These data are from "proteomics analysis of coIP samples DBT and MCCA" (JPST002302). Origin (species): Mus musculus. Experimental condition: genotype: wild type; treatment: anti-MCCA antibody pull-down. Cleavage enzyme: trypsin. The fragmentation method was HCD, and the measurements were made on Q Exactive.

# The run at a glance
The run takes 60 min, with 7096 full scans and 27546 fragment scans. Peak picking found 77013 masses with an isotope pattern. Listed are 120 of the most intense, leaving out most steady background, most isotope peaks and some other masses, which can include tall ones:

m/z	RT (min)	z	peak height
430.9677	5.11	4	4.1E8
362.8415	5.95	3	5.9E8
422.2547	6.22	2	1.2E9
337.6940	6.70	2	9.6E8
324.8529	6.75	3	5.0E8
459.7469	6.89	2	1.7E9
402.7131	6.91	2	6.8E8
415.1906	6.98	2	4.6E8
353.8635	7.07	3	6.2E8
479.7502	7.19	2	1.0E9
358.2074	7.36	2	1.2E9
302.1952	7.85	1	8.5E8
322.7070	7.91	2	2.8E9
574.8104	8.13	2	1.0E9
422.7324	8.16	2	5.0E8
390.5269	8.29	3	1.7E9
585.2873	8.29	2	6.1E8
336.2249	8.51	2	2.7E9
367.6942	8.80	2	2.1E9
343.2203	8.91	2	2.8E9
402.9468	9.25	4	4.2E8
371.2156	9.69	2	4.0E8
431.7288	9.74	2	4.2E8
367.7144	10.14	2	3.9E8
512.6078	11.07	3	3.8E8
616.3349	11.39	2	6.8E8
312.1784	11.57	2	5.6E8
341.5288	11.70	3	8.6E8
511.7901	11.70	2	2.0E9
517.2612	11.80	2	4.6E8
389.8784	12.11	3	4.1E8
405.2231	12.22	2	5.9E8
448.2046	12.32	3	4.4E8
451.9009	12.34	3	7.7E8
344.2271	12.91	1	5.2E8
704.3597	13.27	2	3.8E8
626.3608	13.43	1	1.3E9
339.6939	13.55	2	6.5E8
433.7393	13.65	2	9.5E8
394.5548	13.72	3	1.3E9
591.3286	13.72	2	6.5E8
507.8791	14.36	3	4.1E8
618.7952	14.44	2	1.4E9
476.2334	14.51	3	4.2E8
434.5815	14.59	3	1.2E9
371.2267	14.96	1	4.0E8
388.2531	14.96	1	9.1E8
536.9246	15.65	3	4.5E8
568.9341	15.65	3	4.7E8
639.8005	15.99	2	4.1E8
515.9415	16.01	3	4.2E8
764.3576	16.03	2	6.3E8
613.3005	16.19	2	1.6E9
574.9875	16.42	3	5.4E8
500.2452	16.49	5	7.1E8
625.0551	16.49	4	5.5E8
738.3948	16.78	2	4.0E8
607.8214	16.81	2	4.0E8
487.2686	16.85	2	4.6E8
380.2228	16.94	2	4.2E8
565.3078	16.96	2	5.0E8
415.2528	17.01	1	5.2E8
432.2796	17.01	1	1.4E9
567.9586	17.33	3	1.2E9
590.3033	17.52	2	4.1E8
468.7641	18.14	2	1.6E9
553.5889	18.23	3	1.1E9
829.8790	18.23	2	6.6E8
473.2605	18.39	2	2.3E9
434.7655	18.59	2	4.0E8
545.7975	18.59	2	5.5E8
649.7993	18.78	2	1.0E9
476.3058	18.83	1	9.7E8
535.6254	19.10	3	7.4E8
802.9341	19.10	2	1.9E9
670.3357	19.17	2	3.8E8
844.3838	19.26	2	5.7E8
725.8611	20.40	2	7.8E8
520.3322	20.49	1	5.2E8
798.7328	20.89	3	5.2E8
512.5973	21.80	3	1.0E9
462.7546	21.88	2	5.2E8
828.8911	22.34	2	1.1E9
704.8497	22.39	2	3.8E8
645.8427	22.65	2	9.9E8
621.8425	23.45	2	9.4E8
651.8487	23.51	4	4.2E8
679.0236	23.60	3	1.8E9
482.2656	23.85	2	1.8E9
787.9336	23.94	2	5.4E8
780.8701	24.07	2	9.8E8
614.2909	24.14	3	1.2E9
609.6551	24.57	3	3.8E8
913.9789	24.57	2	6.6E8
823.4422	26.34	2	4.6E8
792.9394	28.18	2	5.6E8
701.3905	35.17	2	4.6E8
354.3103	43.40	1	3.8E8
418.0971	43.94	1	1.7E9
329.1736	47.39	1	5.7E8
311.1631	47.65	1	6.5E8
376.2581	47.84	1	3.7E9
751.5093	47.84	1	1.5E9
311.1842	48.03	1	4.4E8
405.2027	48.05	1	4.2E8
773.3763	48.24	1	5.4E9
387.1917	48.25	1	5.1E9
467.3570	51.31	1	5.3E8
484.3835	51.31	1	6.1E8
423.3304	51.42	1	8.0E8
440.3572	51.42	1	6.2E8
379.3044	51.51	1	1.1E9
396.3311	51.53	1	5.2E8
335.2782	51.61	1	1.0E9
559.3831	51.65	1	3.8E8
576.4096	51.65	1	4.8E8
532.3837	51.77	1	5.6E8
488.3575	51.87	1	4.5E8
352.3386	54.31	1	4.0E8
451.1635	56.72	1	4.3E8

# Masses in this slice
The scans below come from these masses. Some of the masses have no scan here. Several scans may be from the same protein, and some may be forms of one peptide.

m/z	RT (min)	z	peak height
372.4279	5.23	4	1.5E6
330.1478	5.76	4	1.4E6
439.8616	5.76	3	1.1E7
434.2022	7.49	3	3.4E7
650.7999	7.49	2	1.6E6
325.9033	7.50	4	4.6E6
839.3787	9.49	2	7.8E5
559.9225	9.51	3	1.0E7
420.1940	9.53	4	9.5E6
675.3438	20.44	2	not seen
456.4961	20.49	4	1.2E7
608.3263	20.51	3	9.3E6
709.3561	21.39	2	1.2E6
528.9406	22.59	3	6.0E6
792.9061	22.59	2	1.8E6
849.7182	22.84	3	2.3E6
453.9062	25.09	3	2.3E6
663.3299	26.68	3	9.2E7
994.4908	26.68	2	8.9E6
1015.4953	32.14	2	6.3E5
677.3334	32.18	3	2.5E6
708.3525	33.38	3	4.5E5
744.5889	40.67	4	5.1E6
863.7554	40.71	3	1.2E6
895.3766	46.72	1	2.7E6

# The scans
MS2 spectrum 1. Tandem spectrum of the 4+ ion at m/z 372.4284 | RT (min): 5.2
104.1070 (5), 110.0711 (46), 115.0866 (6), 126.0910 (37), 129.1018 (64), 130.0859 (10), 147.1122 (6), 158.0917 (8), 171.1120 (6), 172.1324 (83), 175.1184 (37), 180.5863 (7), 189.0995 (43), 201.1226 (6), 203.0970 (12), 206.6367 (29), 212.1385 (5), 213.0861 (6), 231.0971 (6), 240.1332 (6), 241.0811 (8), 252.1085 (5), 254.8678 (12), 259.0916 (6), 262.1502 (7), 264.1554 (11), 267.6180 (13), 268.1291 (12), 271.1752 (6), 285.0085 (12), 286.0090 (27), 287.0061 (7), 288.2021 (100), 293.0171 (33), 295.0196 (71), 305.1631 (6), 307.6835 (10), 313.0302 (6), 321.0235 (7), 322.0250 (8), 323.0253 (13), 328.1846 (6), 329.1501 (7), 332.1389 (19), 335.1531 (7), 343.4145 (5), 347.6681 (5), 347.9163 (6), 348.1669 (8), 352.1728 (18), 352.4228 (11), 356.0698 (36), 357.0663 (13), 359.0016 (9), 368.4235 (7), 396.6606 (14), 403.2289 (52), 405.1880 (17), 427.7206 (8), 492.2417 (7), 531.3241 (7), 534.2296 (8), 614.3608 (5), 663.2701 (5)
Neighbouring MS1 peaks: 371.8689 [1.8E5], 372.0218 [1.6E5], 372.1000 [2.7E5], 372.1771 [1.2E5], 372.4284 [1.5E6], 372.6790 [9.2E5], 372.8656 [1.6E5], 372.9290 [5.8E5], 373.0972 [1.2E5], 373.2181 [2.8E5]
Labelled peaks: 110.0711 = imm H; 158.0917 = y1-NH3; 171.1120 = b1; 175.1184 = y1; 203.0970 = b3-NH3++; 267.6180 = b4-NH3++; 268.1291 = b2-NH3; 271.1752 = y2-NH3; 288.2021 = y2; 332.1389 = b5-NH3++; 396.6606 = b6-NH3++; 403.2289 = y3; 405.1880 = b3-NH3; 531.3241 = y4; 534.2296 = b4-NH3; 614.3608 = y5-CH4SO; 663.2701 = b5-NH3
Peptide call: [Acetyl]-KNHEEEM[Oxidation]KDLR
Confidence: 0.85

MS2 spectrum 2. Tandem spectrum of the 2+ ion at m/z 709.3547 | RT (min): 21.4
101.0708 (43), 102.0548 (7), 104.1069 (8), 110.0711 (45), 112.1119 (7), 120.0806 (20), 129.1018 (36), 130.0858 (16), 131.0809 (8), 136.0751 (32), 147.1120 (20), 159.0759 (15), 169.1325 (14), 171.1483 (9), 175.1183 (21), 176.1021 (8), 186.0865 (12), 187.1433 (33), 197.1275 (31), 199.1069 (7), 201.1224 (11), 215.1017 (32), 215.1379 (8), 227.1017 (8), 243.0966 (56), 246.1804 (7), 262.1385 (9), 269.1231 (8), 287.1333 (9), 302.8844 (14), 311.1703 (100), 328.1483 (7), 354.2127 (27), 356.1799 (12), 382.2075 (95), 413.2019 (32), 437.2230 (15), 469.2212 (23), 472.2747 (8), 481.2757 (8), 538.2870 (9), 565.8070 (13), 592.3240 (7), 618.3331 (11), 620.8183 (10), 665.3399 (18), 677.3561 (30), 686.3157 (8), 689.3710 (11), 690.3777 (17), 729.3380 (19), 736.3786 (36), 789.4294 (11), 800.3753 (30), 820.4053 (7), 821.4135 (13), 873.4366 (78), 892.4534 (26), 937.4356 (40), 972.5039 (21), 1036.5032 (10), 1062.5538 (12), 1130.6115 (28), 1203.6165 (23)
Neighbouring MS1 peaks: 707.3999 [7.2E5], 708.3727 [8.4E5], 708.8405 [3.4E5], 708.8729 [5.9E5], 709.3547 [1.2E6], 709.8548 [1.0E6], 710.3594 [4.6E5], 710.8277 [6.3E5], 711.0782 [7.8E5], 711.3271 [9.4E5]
Labelled peaks: 110.0711 = imm H; 112.1119 = a1; 136.0751 = imm Y; 169.1325 = a2; 175.1183 = y1; 197.1275 = b2; 311.1703 = b3; 354.2127 = a4; 382.2075 = b4; 437.2230 = y7-CH4SO++; 469.2212 = y7++; 481.2757 = b5; 618.3331 = b6; 665.3399 = y5-CH4SO; 677.3561 = parent-CH4SO++; 689.3710 = b7; 729.3380 = y5; 736.3786 = y6-CH4SO; 800.3753 = y6; 820.4053 = b8; 873.4366 = y7-CH4SO; 937.4356 = y7; 972.5039 = y8-CH4SO; 1036.5032 = y8
Peptide call: [Delta:H(2)C(2)]-LGNAVHAMIM[Oxidation]YR
Confidence: 0.80
Also possible: [Delta:H(2)C(2)]-LGNAVHAM[Oxidation]IMYR (confidence 0.10)
The fragments leave the site open.

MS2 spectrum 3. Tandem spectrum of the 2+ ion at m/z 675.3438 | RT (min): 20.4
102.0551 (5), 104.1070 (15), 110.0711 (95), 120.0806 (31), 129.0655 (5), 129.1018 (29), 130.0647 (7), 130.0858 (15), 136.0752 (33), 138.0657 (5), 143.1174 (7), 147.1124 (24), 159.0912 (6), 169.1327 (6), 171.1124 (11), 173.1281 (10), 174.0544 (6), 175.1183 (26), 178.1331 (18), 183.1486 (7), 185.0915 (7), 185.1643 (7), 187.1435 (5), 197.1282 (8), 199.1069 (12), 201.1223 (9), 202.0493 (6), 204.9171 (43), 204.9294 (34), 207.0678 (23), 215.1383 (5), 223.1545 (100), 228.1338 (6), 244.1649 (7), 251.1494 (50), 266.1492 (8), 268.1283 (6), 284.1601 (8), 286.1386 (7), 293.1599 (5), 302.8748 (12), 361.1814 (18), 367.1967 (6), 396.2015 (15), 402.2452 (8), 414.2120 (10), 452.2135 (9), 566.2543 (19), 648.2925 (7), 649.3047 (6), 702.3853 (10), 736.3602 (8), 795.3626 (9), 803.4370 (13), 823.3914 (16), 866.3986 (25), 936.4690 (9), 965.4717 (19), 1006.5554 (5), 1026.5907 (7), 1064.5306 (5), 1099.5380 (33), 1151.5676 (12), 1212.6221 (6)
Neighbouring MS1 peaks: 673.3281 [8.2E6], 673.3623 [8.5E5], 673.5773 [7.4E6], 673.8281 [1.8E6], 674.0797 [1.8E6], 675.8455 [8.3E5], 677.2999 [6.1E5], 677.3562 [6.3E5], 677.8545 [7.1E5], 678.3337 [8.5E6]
Labelled peaks: 110.0711 = imm H; 129.1018 = y1-H2O; 130.0858 = y1-NH3; 136.0752 = imm Y; 143.1174 = GI-CO internal; 147.1124 = y1; 159.0912 = imm W; 171.1124 = GI internal; 173.1281 = LS-CO internal; 201.1223 = LS internal; 223.1545 = a2; 228.1338 = IN internal; 251.1494 = b2; 396.2015 = b3-H2O; 414.2120 = b3; 452.2135 = y3; 566.2543 = y4; 736.3602 = y6; 823.3914 = y7; 936.4690 = y8; 1099.5380 = y9; 1212.6221 = y10
Peptide call: HIYLSGINSW[Dioxidation]K
Confidence: 0.90

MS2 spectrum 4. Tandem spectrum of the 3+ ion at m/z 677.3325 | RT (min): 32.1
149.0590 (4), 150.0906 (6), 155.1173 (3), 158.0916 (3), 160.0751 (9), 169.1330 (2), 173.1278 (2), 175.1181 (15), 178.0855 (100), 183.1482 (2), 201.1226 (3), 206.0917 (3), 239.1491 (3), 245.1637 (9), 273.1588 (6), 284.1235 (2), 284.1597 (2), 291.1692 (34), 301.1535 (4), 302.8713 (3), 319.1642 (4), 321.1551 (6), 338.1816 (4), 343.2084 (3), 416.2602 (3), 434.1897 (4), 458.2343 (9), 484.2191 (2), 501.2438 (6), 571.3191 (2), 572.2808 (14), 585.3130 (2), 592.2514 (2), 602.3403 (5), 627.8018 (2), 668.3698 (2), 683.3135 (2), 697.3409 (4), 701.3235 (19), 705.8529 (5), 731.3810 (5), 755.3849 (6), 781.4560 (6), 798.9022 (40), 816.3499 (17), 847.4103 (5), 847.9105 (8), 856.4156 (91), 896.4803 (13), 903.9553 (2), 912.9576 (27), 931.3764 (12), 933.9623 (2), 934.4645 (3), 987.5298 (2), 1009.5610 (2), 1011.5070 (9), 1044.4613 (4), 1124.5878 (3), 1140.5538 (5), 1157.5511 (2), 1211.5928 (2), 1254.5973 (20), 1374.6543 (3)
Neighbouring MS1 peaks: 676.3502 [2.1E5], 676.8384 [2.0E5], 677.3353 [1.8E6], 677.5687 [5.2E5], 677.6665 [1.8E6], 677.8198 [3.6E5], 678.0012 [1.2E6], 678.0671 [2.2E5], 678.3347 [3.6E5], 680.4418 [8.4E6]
Labelled peaks: 158.0916 = y1-NH3; 175.1181 = y1; 178.0855 = a1; 291.1692 = a2; 301.1535 = b2-H2O; 319.1642 = b2; 321.1551 = y2-NH3; 338.1816 = y2; 343.2084 = SVR internal; 434.1897 = b3; 458.2343 = DSVR internal; 484.2191 = y3-NH3; 501.2438 = y3; 572.2808 = y4; 627.8018 = y10++; 683.3135 = y5-H2O; 697.3409 = y11-NH3++; 701.3235 = y5; 705.8529 = y11++; 755.3849 = y12++; 798.9022 = y13++; 816.3499 = y6; 847.4103 = y14-H2O++; 847.9105 = y14-NH3++; 856.4156 = y14++; 903.9553 = y15-H2O++; 912.9576 = y15++; 931.3764 = y7; 1044.4613 = y8; 1157.5511 = y9; 1254.5973 = y10
Peptide call: [Acetyl]-YLDSVRPLLDDEAYYR
Confidence: 0.90

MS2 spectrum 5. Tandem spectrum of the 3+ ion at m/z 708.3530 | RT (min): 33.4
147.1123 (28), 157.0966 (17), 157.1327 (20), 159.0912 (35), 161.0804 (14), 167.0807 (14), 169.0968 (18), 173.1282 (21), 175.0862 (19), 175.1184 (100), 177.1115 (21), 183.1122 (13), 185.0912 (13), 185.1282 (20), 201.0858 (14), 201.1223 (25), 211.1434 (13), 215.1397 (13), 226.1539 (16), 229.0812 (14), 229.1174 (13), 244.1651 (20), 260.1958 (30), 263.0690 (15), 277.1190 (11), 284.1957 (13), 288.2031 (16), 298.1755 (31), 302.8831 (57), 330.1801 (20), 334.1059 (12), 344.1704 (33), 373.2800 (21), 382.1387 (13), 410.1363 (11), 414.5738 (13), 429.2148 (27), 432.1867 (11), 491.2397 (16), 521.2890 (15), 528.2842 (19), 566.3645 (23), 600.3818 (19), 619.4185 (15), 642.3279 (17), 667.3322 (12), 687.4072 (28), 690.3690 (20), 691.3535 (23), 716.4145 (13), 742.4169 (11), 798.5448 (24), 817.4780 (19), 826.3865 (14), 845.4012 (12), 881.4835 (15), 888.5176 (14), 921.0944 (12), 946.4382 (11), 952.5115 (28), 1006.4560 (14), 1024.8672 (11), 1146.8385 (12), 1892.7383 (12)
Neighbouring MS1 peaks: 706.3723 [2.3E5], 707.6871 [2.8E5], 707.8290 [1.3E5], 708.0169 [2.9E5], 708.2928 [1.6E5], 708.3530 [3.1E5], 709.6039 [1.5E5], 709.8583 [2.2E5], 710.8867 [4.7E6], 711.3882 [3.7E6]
Labelled peaks: 147.1123 = y1; 157.0966 = a2; 167.0807 = b2-H2O; 185.0912 = b2; 260.1958 = y2; 298.1755 = b3; 334.1059 = AM[Oxidation]D internal; 373.2800 = y3; 382.1387 = YAM[Oxidation] internal; 410.1363 = M[Oxidation]DF internal; 429.2148 = b4; 432.1867 = MVNS internal; 528.2842 = b5; 619.4185 = y5; 642.3279 = b6; 817.4780 = y7-CH4SO; 881.4835 = y7; 888.5176 = y8-CH4SO; 952.5115 = y8; 1006.4560 = b9
Peptide call: SPLMVNSNYYAM[Oxidation]DFVLIK picked at isotope +2
Confidence: 0.99

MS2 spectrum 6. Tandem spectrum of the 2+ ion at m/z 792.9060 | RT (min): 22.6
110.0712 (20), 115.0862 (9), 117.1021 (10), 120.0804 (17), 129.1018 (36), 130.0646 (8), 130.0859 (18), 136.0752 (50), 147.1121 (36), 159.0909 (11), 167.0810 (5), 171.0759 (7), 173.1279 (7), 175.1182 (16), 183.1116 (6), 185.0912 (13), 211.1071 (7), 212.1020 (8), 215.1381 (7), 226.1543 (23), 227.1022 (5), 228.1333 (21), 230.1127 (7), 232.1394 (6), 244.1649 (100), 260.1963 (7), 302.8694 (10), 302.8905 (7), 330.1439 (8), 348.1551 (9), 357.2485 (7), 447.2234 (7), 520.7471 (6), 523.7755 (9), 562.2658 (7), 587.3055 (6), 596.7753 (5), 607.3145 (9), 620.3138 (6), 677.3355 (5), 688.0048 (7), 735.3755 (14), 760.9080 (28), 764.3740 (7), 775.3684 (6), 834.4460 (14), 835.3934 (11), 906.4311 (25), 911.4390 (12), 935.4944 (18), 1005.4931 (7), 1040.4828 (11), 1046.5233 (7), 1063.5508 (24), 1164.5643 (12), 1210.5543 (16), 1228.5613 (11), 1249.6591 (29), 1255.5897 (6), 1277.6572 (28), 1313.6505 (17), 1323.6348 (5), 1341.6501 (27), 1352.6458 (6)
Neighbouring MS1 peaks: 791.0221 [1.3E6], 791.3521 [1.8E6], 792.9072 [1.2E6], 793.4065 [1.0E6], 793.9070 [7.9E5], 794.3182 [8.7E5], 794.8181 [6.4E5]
Labelled peaks: 120.0804 = imm F; 129.1018 = y1-H2O; 130.0859 = y1-NH3; 136.0752 = imm Y; 147.1121 = y1; 226.1543 = y2-H2O; 244.1649 = y2; 357.2485 = y3; 447.2234 = b7-H2O++; 520.7471 = b8++; 562.2658 = b9-H2O++; 677.3355 = b5; 760.9080 = parent-CH4SO++; 764.3740 = b6; 911.4390 = b7; 1040.4828 = b8; 1164.5643 = b10-CH4SO; 1210.5543 = b10-H2O; 1228.5613 = b10; 1313.6505 = y11-H2O; 1323.6348 = b11-H2O; 1341.6501 = b11
Peptide call: RPM[Oxidation]LYSFQ[Deamidated]TSLPK
Confidence: 0.95

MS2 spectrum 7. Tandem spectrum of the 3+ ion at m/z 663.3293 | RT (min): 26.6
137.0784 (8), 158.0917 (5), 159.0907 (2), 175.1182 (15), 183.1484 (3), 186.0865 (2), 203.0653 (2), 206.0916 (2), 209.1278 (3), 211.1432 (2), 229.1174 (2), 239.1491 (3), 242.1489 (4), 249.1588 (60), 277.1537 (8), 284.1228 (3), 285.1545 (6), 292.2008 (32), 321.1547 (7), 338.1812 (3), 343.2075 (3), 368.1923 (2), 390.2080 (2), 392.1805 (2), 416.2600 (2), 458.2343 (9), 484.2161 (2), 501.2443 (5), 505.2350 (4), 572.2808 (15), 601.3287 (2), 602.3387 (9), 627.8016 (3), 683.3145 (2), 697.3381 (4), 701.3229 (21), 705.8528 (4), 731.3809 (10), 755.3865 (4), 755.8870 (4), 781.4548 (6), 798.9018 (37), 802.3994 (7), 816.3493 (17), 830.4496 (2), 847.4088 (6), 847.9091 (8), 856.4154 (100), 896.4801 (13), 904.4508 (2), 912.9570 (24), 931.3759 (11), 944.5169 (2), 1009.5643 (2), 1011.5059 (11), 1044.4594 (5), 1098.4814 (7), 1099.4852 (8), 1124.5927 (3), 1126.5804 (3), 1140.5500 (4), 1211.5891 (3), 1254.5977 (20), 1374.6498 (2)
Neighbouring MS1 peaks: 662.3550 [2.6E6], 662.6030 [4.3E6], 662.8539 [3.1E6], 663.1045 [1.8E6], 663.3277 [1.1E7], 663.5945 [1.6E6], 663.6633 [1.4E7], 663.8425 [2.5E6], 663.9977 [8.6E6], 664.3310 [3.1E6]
Against scan 4, the neutral mass is about 42.01 Da lighter. The peaks in common include that scan's y8, y10, y10++, y11++, y12++, y13++, y14++ and y15++. Shifted by that mass: scan 4's b2 to 277.1537, b3 to 392.1805.
Labelled peaks: 158.0917 = y1-NH3; 175.1182 = y1; 183.1484 = PL-CO internal; 203.0653 = DS internal; 211.1432 = PL internal; 229.1174 = LD internal; 249.1588 = a2; 277.1537 = b2; 321.1547 = y2-NH3; 338.1812 = y2; 343.2075 = SVR internal; 392.1805 = b3; 458.2343 = DSVR internal; 484.2161 = y3-NH3; 501.2443 = y3; 572.2808 = y4; 627.8016 = y10++; 683.3145 = y5-H2O; 697.3381 = y11-NH3++; 701.3229 = y5; 705.8528 = y11++; 755.3865 = y12++; 755.8870 = y12++ M+1; 798.9018 = y13++; 816.3493 = y6; 847.4088 = y14-H2O++; 847.9091 = y14-NH3++; 856.4154 = y14++; 904.4508 = y15-NH3++; 912.9570 = y15++; 931.3759 = y7; 944.5169 = b8; 1044.4594 = y8; 1254.5977 = y10
Peptide call: YLDSVRPLLDDEAYYR
Confidence: 0.99

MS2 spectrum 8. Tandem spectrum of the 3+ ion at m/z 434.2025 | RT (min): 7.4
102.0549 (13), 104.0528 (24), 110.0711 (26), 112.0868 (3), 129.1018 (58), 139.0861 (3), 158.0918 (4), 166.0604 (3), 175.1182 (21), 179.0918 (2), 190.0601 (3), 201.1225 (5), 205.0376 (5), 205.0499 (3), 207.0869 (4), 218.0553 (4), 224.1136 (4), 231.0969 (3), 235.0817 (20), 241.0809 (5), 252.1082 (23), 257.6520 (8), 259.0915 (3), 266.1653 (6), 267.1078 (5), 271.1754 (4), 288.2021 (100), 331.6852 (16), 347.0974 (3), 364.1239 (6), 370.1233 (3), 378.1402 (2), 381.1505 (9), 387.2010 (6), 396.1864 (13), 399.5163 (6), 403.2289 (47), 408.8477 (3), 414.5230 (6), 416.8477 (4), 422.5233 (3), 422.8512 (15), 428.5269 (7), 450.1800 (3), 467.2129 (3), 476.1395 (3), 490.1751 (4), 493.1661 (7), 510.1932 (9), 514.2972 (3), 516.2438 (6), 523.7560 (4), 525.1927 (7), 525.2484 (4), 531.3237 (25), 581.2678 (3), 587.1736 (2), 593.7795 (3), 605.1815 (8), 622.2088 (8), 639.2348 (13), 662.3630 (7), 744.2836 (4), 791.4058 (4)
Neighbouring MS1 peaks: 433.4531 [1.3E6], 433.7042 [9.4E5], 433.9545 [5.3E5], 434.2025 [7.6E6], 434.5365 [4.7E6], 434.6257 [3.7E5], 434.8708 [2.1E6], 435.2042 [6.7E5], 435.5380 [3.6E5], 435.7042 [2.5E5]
Against scan 1, this peptide measures about 186.10 Da lighter. The peaks in common include that scan's y1, y2, y3 and y4.
Labelled peaks: 102.0549 = imm E; 104.0528 = imm M; 110.0711 = imm H; 112.0868 = imm R-NH3; 158.0918 = y1-NH3; 175.1182 = y1; 224.1136 = a2; 231.0969 = EE-CO internal; 235.0817 = b2-NH3; 241.0809 = EE-H2O internal; 252.1082 = b2; 257.6520 = y4-NH3++; 259.0915 = EE internal; 266.1653 = y4++; 267.1078 = HE internal; 271.1754 = y2-NH3; 288.2021 = y2; 331.6852 = y5++; 364.1239 = b3-NH3; 381.1505 = b3; 387.2010 = y6-H2O++; 396.1864 = y9+++; 403.2289 = y3; 428.5269 = parent-NH3+++; 493.1661 = b4-NH3; 510.1932 = b4; 514.2972 = y4-NH3; 516.2438 = y8-H2O++; 525.1927 = HEEE internal; 525.2484 = y8++; 531.3237 = y4; 593.7795 = y9++; 622.2088 = b5-NH3; 639.2348 = b5; 662.3630 = y5; 791.4058 = y6
Peptide call: NHEEEMKDLR
Confidence: 0.99

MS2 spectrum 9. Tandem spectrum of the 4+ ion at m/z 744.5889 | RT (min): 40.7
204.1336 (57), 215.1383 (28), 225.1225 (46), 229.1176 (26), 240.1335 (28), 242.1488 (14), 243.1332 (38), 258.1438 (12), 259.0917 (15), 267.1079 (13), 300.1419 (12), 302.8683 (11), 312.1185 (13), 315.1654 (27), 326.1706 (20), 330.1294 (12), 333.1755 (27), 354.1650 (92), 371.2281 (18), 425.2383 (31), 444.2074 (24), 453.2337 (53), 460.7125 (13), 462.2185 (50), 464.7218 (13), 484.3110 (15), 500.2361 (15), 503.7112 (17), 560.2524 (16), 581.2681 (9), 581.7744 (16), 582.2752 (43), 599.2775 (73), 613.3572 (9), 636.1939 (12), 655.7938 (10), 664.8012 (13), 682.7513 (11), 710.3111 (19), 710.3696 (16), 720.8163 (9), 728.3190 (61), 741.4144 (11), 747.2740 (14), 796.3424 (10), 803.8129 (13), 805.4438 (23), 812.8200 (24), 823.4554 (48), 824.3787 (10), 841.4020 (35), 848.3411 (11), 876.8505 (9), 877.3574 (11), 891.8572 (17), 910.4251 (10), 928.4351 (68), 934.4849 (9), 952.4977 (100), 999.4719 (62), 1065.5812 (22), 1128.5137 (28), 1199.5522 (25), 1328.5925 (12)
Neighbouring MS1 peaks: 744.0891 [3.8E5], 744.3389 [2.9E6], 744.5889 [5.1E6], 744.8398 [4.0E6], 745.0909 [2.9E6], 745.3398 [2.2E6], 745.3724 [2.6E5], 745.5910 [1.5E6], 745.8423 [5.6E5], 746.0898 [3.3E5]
Labelled peaks: 204.1336 = y2; 215.1383 = EL-CO internal; 225.1225 = EL-H2O internal; 229.1176 = VE internal; 240.1335 = EK-H2O internal; 242.1488 = LQ internal; 243.1332 = EL internal; 258.1438 = EK internal; 259.0917 = EE internal; 267.1079 = EH internal; 300.1419 = y5++; 312.1185 = EEA-H2O internal; 315.1654 = y3-H2O; 330.1294 = EEA internal; 333.1755 = y3; 444.2074 = y4-H2O; 462.2185 = y4; 464.7218 = y8++; 500.2361 = y9++; 581.2681 = y5-H2O; 599.2775 = y5; 655.7938 = y12-H2O++; 664.8012 = y12++; 710.3111 = y6-H2O; 728.3190 = y6; 824.3787 = b14++; 841.4020 = y7; 910.4251 = y8-H2O; 928.4351 = y8; 999.4719 = y9; 1128.5137 = y10; 1199.5522 = y11; 1328.5925 = y12
Peptide call: QVEQEKC[Trioxidation]ELQAALEEAEASLEHEEGK
Confidence: 0.15
Also possible: QVEQEKC[Trioxidation]EIQAALEEAEASLEHEEGK (confidence 0.15)
The I/L forms fit the peaks equally well.

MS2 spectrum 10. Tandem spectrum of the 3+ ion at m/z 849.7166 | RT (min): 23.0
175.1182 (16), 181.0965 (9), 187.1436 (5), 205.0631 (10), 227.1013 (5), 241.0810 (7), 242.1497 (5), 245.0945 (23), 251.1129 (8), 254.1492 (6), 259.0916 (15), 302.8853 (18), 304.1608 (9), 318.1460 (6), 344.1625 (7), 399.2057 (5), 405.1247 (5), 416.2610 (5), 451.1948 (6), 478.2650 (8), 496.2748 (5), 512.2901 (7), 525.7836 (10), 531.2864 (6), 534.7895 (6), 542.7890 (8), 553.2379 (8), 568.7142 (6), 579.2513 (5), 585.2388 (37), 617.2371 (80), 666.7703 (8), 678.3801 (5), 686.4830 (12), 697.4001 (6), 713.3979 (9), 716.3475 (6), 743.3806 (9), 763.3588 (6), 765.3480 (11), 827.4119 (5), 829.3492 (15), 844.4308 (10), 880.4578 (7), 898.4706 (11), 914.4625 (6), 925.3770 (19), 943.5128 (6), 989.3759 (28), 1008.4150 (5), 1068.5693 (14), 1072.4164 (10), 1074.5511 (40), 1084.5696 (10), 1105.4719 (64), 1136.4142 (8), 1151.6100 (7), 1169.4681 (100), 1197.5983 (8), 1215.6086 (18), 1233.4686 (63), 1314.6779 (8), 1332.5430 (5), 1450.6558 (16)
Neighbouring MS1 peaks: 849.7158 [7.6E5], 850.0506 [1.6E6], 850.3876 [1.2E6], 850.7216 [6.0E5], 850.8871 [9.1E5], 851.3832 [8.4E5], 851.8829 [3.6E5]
Labelled peaks: 175.1182 = y1; 241.0810 = b2-H2O; 242.1497 = ALG internal; 259.0916 = b2; 304.1608 = y2; 318.1460 = LGM[Oxidation] internal; 344.1625 = M[Oxidation]VP internal; 399.2057 = PVMA internal; 512.2901 = PVMAL internal; 525.7836 = b10-H2O++; 534.7895 = b10++; 568.7142 = y8++; 617.2371 = y9++; 666.7703 = y10++; 678.3801 = b6-H2O; 880.4578 = b8-H2O; 898.4706 = b8; 1068.5693 = b10; 1136.4142 = y8; 1151.6100 = b11-CH4SO; 1197.5983 = b11-H2O; 1215.6086 = b11; 1233.4686 = y9; 1314.6779 = b12; 1332.5430 = y10
Peptide call: EEIKPVMALGM[Oxidation]VPM[Dioxidation]C[Carbamidomethyl]SYQMER
Confidence: 0.25
Also possible: EEIKPVMALGM[Oxidation]VPMC[Carbamidomethyl]SYQM[Dioxidation]ER (confidence 0.10)
The fragments leave the site open.

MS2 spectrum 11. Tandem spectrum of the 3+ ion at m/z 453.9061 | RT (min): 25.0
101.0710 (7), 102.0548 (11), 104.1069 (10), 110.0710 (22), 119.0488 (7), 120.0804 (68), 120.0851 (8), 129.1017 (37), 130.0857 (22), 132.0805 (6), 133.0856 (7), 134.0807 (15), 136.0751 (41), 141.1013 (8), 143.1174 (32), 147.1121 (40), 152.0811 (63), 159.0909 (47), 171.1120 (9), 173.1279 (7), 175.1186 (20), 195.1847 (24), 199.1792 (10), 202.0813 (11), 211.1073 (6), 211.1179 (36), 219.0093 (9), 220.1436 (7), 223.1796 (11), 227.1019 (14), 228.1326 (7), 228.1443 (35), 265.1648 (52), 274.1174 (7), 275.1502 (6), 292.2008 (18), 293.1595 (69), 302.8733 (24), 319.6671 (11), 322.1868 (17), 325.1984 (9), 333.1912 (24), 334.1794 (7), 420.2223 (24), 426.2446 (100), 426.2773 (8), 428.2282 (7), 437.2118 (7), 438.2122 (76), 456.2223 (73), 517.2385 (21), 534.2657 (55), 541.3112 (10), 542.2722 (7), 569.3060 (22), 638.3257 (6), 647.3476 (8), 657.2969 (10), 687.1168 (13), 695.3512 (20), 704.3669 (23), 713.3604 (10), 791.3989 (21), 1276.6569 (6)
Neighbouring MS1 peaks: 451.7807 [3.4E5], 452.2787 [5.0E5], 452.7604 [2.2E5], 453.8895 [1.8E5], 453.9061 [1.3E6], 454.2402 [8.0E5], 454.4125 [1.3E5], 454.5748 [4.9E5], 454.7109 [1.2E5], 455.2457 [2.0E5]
Labelled peaks: 110.0710 = imm H; 129.1017 = y1-H2O; 130.0857 = y1-NH3; 136.0751 = imm Y; 143.1174 = GI-CO internal; 147.1121 = y1; 152.0811 = a1; 159.0909 = imm W; 171.1120 = GI internal; 202.0813 = NS internal; 228.1326 = IN internal; 265.1648 = a2; 274.1174 = SW internal; 275.1502 = b2-H2O; 293.1595 = b2; 319.6671 = b5-H2O++; 333.1912 = y2; 420.2223 = y3; 428.2282 = a3; 438.2122 = b3-H2O; 456.2223 = b3; 517.2385 = y4-NH3; 534.2657 = y4; 541.3112 = a4; 569.3060 = b4; 638.3257 = b5-H2O; 647.3476 = y5; 695.3512 = b6-H2O; 704.3669 = y6; 713.3604 = b6; 791.3989 = y7
Peptide call: [Acetyl]-HIYLSGINSWK
Confidence: 0.80

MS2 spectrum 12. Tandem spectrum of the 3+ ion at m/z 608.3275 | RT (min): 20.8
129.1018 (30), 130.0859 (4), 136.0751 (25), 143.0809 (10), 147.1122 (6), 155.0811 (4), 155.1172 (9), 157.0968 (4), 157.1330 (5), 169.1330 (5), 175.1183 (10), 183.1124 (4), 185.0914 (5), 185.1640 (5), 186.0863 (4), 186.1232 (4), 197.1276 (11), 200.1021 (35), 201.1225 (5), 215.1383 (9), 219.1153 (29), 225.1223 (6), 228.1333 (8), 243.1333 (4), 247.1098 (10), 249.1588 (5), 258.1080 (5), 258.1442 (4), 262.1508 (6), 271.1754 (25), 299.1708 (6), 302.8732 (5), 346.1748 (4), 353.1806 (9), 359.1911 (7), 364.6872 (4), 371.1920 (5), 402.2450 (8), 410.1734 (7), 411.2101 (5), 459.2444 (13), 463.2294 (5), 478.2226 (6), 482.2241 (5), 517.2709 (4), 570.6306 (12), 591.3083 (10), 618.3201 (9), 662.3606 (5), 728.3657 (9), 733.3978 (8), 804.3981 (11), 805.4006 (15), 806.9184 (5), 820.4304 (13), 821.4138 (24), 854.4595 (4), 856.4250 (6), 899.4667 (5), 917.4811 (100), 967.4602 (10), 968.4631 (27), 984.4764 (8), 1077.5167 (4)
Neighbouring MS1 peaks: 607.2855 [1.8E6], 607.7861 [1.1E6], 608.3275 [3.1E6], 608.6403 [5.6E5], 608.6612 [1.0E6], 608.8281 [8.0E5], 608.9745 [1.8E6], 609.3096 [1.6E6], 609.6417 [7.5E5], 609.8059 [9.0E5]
Labelled peaks: 175.1183 = y1; 262.1508 = y2; 364.6872 = y6++; 371.1920 = b7++; 478.2226 = y4; 570.6306 = y15+++; 591.3083 = y5; 728.3657 = y6; 806.9184 = y14++; 854.4595 = b8; 856.4250 = y7
Peptide call: IPGKETDLLQHLSESR
Confidence: 0.90

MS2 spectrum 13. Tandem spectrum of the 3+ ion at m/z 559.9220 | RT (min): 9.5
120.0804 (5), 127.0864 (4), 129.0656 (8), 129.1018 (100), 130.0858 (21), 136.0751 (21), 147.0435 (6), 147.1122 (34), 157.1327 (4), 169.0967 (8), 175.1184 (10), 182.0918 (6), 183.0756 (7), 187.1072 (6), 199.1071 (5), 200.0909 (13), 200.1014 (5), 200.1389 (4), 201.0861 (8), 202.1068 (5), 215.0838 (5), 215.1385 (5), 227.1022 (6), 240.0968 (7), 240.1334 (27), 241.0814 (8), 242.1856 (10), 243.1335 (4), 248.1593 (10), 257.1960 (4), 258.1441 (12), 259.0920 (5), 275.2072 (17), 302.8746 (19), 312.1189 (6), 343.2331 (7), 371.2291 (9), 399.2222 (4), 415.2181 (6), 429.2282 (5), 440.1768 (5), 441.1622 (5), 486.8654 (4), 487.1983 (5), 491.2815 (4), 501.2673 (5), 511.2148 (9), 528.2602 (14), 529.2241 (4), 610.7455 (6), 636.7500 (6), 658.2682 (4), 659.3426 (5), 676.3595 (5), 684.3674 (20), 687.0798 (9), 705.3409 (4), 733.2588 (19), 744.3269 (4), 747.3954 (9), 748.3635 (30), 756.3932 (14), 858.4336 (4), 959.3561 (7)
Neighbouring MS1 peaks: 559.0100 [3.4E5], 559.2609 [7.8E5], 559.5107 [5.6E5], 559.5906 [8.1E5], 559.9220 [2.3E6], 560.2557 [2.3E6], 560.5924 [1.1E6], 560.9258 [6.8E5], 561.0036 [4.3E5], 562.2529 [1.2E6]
Labelled peaks: 129.1018 = y1-H2O; 130.0858 = y1-NH3; 147.1122 = y1; 182.0918 = b2-H2O; 183.0756 = b2-NH3; 200.1014 = b2; 312.1189 = b3-NH3; 440.1768 = b4-H2O; 441.1622 = b4-NH3; 511.2148 = b5-H2O; 529.2241 = b5; 658.2682 = b6; 676.3595 = y6
Peptide call: QAEEAEEQSNTNLSK
Confidence: 0.90

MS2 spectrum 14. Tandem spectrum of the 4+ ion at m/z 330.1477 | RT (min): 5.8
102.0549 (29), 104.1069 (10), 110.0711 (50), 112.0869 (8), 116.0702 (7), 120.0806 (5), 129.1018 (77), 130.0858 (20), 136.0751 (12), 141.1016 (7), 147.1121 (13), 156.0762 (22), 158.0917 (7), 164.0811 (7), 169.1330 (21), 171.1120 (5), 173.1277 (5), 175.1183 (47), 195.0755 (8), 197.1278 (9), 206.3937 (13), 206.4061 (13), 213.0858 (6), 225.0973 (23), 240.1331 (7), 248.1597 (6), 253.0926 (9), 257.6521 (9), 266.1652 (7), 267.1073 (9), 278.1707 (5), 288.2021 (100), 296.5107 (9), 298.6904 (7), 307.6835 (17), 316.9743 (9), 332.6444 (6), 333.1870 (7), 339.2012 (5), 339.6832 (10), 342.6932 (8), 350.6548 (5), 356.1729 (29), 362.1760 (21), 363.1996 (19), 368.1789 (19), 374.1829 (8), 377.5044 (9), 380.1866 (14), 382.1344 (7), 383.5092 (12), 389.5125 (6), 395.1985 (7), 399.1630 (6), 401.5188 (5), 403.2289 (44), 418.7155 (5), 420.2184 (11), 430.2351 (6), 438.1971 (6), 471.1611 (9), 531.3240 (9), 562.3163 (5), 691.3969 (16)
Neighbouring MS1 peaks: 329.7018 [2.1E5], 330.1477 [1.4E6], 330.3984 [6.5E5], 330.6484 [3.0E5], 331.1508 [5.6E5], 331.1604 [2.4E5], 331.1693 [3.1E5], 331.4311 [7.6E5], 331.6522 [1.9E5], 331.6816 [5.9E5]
Relative to scan 8, this peptide measures about 16.98 Da heavier. The peaks in common include scan 8's y1, y2, y3, y4 and y4++.
Labelled peaks: 102.0549 = imm E; 110.0711 = imm H; 112.0869 = imm R-NH3; 158.0917 = y1-NH3; 175.1183 = y1; 225.0973 = a2; 253.0926 = b2; 257.6521 = y4-NH3++; 266.1652 = y4++; 288.2021 = y2; 307.6835 = y5-CH4SO++; 339.6832 = y5++; 382.1344 = b3; 395.1985 = y6-H2O++; 401.5188 = y9+++; 403.2289 = y3; 531.3240 = y4
Peptide call: N[Deamidated]HEEEM[Oxidation]KDLR
Confidence: 0.98

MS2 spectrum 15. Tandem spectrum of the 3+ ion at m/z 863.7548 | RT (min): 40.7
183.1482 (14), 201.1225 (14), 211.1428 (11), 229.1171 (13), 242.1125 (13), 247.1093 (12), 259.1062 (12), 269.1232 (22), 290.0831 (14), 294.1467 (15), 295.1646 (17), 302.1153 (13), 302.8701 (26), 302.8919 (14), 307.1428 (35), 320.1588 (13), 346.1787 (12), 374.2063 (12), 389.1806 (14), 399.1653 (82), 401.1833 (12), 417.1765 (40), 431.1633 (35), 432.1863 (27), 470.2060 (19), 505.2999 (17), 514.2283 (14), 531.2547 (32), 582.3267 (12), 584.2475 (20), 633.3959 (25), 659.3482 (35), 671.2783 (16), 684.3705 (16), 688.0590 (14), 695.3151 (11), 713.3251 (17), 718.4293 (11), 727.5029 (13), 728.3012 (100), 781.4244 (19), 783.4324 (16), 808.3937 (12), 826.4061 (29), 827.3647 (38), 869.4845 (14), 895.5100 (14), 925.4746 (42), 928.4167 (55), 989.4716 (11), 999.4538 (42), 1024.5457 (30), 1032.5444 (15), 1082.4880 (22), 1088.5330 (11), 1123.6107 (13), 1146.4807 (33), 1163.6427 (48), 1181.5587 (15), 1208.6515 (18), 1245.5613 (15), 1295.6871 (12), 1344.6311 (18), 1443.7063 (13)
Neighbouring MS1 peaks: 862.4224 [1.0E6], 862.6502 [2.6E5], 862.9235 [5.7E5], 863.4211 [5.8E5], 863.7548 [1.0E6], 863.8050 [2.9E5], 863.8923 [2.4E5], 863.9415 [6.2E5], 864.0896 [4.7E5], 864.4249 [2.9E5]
Labelled peaks: 242.1125 = PGS internal; 307.1428 = y2; 320.1588 = b3; 346.1787 = VVM[Oxidation] internal; 470.2060 = y3; 584.2475 = y4; 671.2783 = y5; 684.3705 = PTSWLV internal; 728.3012 = y6; 827.3647 = y7; 928.4167 = y8; 999.4538 = y9; 1082.4880 = y10-CH4SO; 1146.4807 = y10; 1181.5587 = y11-CH4SO; 1245.5613 = y11; 1344.6311 = y12; 1443.7063 = y13
Peptide call: GVYPGSPTSWLVVVM[Oxidation]ATVGSNYC[Carbamidomethyl]K picked at isotope +1
Confidence: 0.99

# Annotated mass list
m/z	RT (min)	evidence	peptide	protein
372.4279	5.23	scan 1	[Acetyl]-KNHEEEM[Oxidation]KDLR	KRT10 of Homo sapiens (or a close relative), a contaminant
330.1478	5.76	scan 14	N[Deamidated]HEEEM[Oxidation]KDLR	KRT10 of Homo sapiens (or a close relative), a contaminant
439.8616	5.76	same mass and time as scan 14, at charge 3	N[Deamidated]HEEEM[Oxidation]KDLR	KRT10 of Homo sapiens (or a close relative), a contaminant
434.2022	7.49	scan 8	NHEEEMKDLR	KRT10 of Homo sapiens (or a close relative), a contaminant
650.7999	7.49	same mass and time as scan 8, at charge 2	NHEEEMKDLR	KRT10 of Homo sapiens (or a close relative), a contaminant
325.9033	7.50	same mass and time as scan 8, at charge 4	NHEEEMKDLR	KRT10 of Homo sapiens (or a close relative), a contaminant
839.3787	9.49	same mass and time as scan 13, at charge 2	QAEEAEEQSNTNLSK	Myh2
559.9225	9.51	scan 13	QAEEAEEQSNTNLSK	Myh2
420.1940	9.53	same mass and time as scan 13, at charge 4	QAEEAEEQSNTNLSK	Myh2
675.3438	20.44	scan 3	HIYLSGINSW[Dioxidation]K	Cpt1b
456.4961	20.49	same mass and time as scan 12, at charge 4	IPGKETDLLQHLSESR	Cpt1b
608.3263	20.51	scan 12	IPGKETDLLQHLSESR	Cpt1b
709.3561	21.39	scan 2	[Delta:H(2)C(2)]-LGNAVHAMIM[Oxidation]YR (site uncertain)	Cpt1b
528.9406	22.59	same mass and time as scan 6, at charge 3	RPM[Oxidation]LYSFQ[Deamidated]TSLPK	Cpt1b
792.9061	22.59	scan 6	RPM[Oxidation]LYSFQ[Deamidated]TSLPK	Cpt1b
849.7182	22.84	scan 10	EEIKPVMALGM[Oxidation]VPM[Dioxidation]C[Carbamidomethyl]SYQMER (only a guess)	Cpt1b, if the peptide is right
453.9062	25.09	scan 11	[Acetyl]-HIYLSGINSWK (uncertain)	Cpt1b, if the peptide is right
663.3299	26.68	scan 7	YLDSVRPLLDDEAYYR	Cpt1b
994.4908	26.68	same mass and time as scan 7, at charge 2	YLDSVRPLLDDEAYYR	Cpt1b
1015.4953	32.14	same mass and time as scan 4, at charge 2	[Acetyl]-YLDSVRPLLDDEAYYR	Cpt1b
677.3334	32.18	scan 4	[Acetyl]-YLDSVRPLLDDEAYYR	Cpt1b
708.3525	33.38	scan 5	SPLMVNSNYYAM[Oxidation]DFVLIK picked at isotope +2	Cpt1b
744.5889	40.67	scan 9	QVEQEKC[Trioxidation]ELQAALEEAEASLEHEEGK (only a guess)	Myh2 (or a close relative), if the peptide is right
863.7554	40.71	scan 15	GVYPGSPTSWLVVVM[Oxidation]ATVGSNYC[Carbamidomethyl]K picked at isotope +1	Cpt1b
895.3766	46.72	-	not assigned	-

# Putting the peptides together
- Scans 1, 8 and 14: 2 peptides of Keratin, type I cytoskeletal 10 (KRT10, P13645, Homo sapiens), a common contaminant. These scans cover residues 285-295 of its 584 residues.
- Scans 2, 3, 4, 5, 6, 7, 12 and 15: 7 peptides of Carnitine O-palmitoyltransferase 1, muscle isoform (Cpt1b, Q924X2). These scans cover residues 30-40, 53-76, 163-175, 188-203, 248-265, 274-285 and 318-333 of its 772 residues. Scans 10 and 11 may belong here too.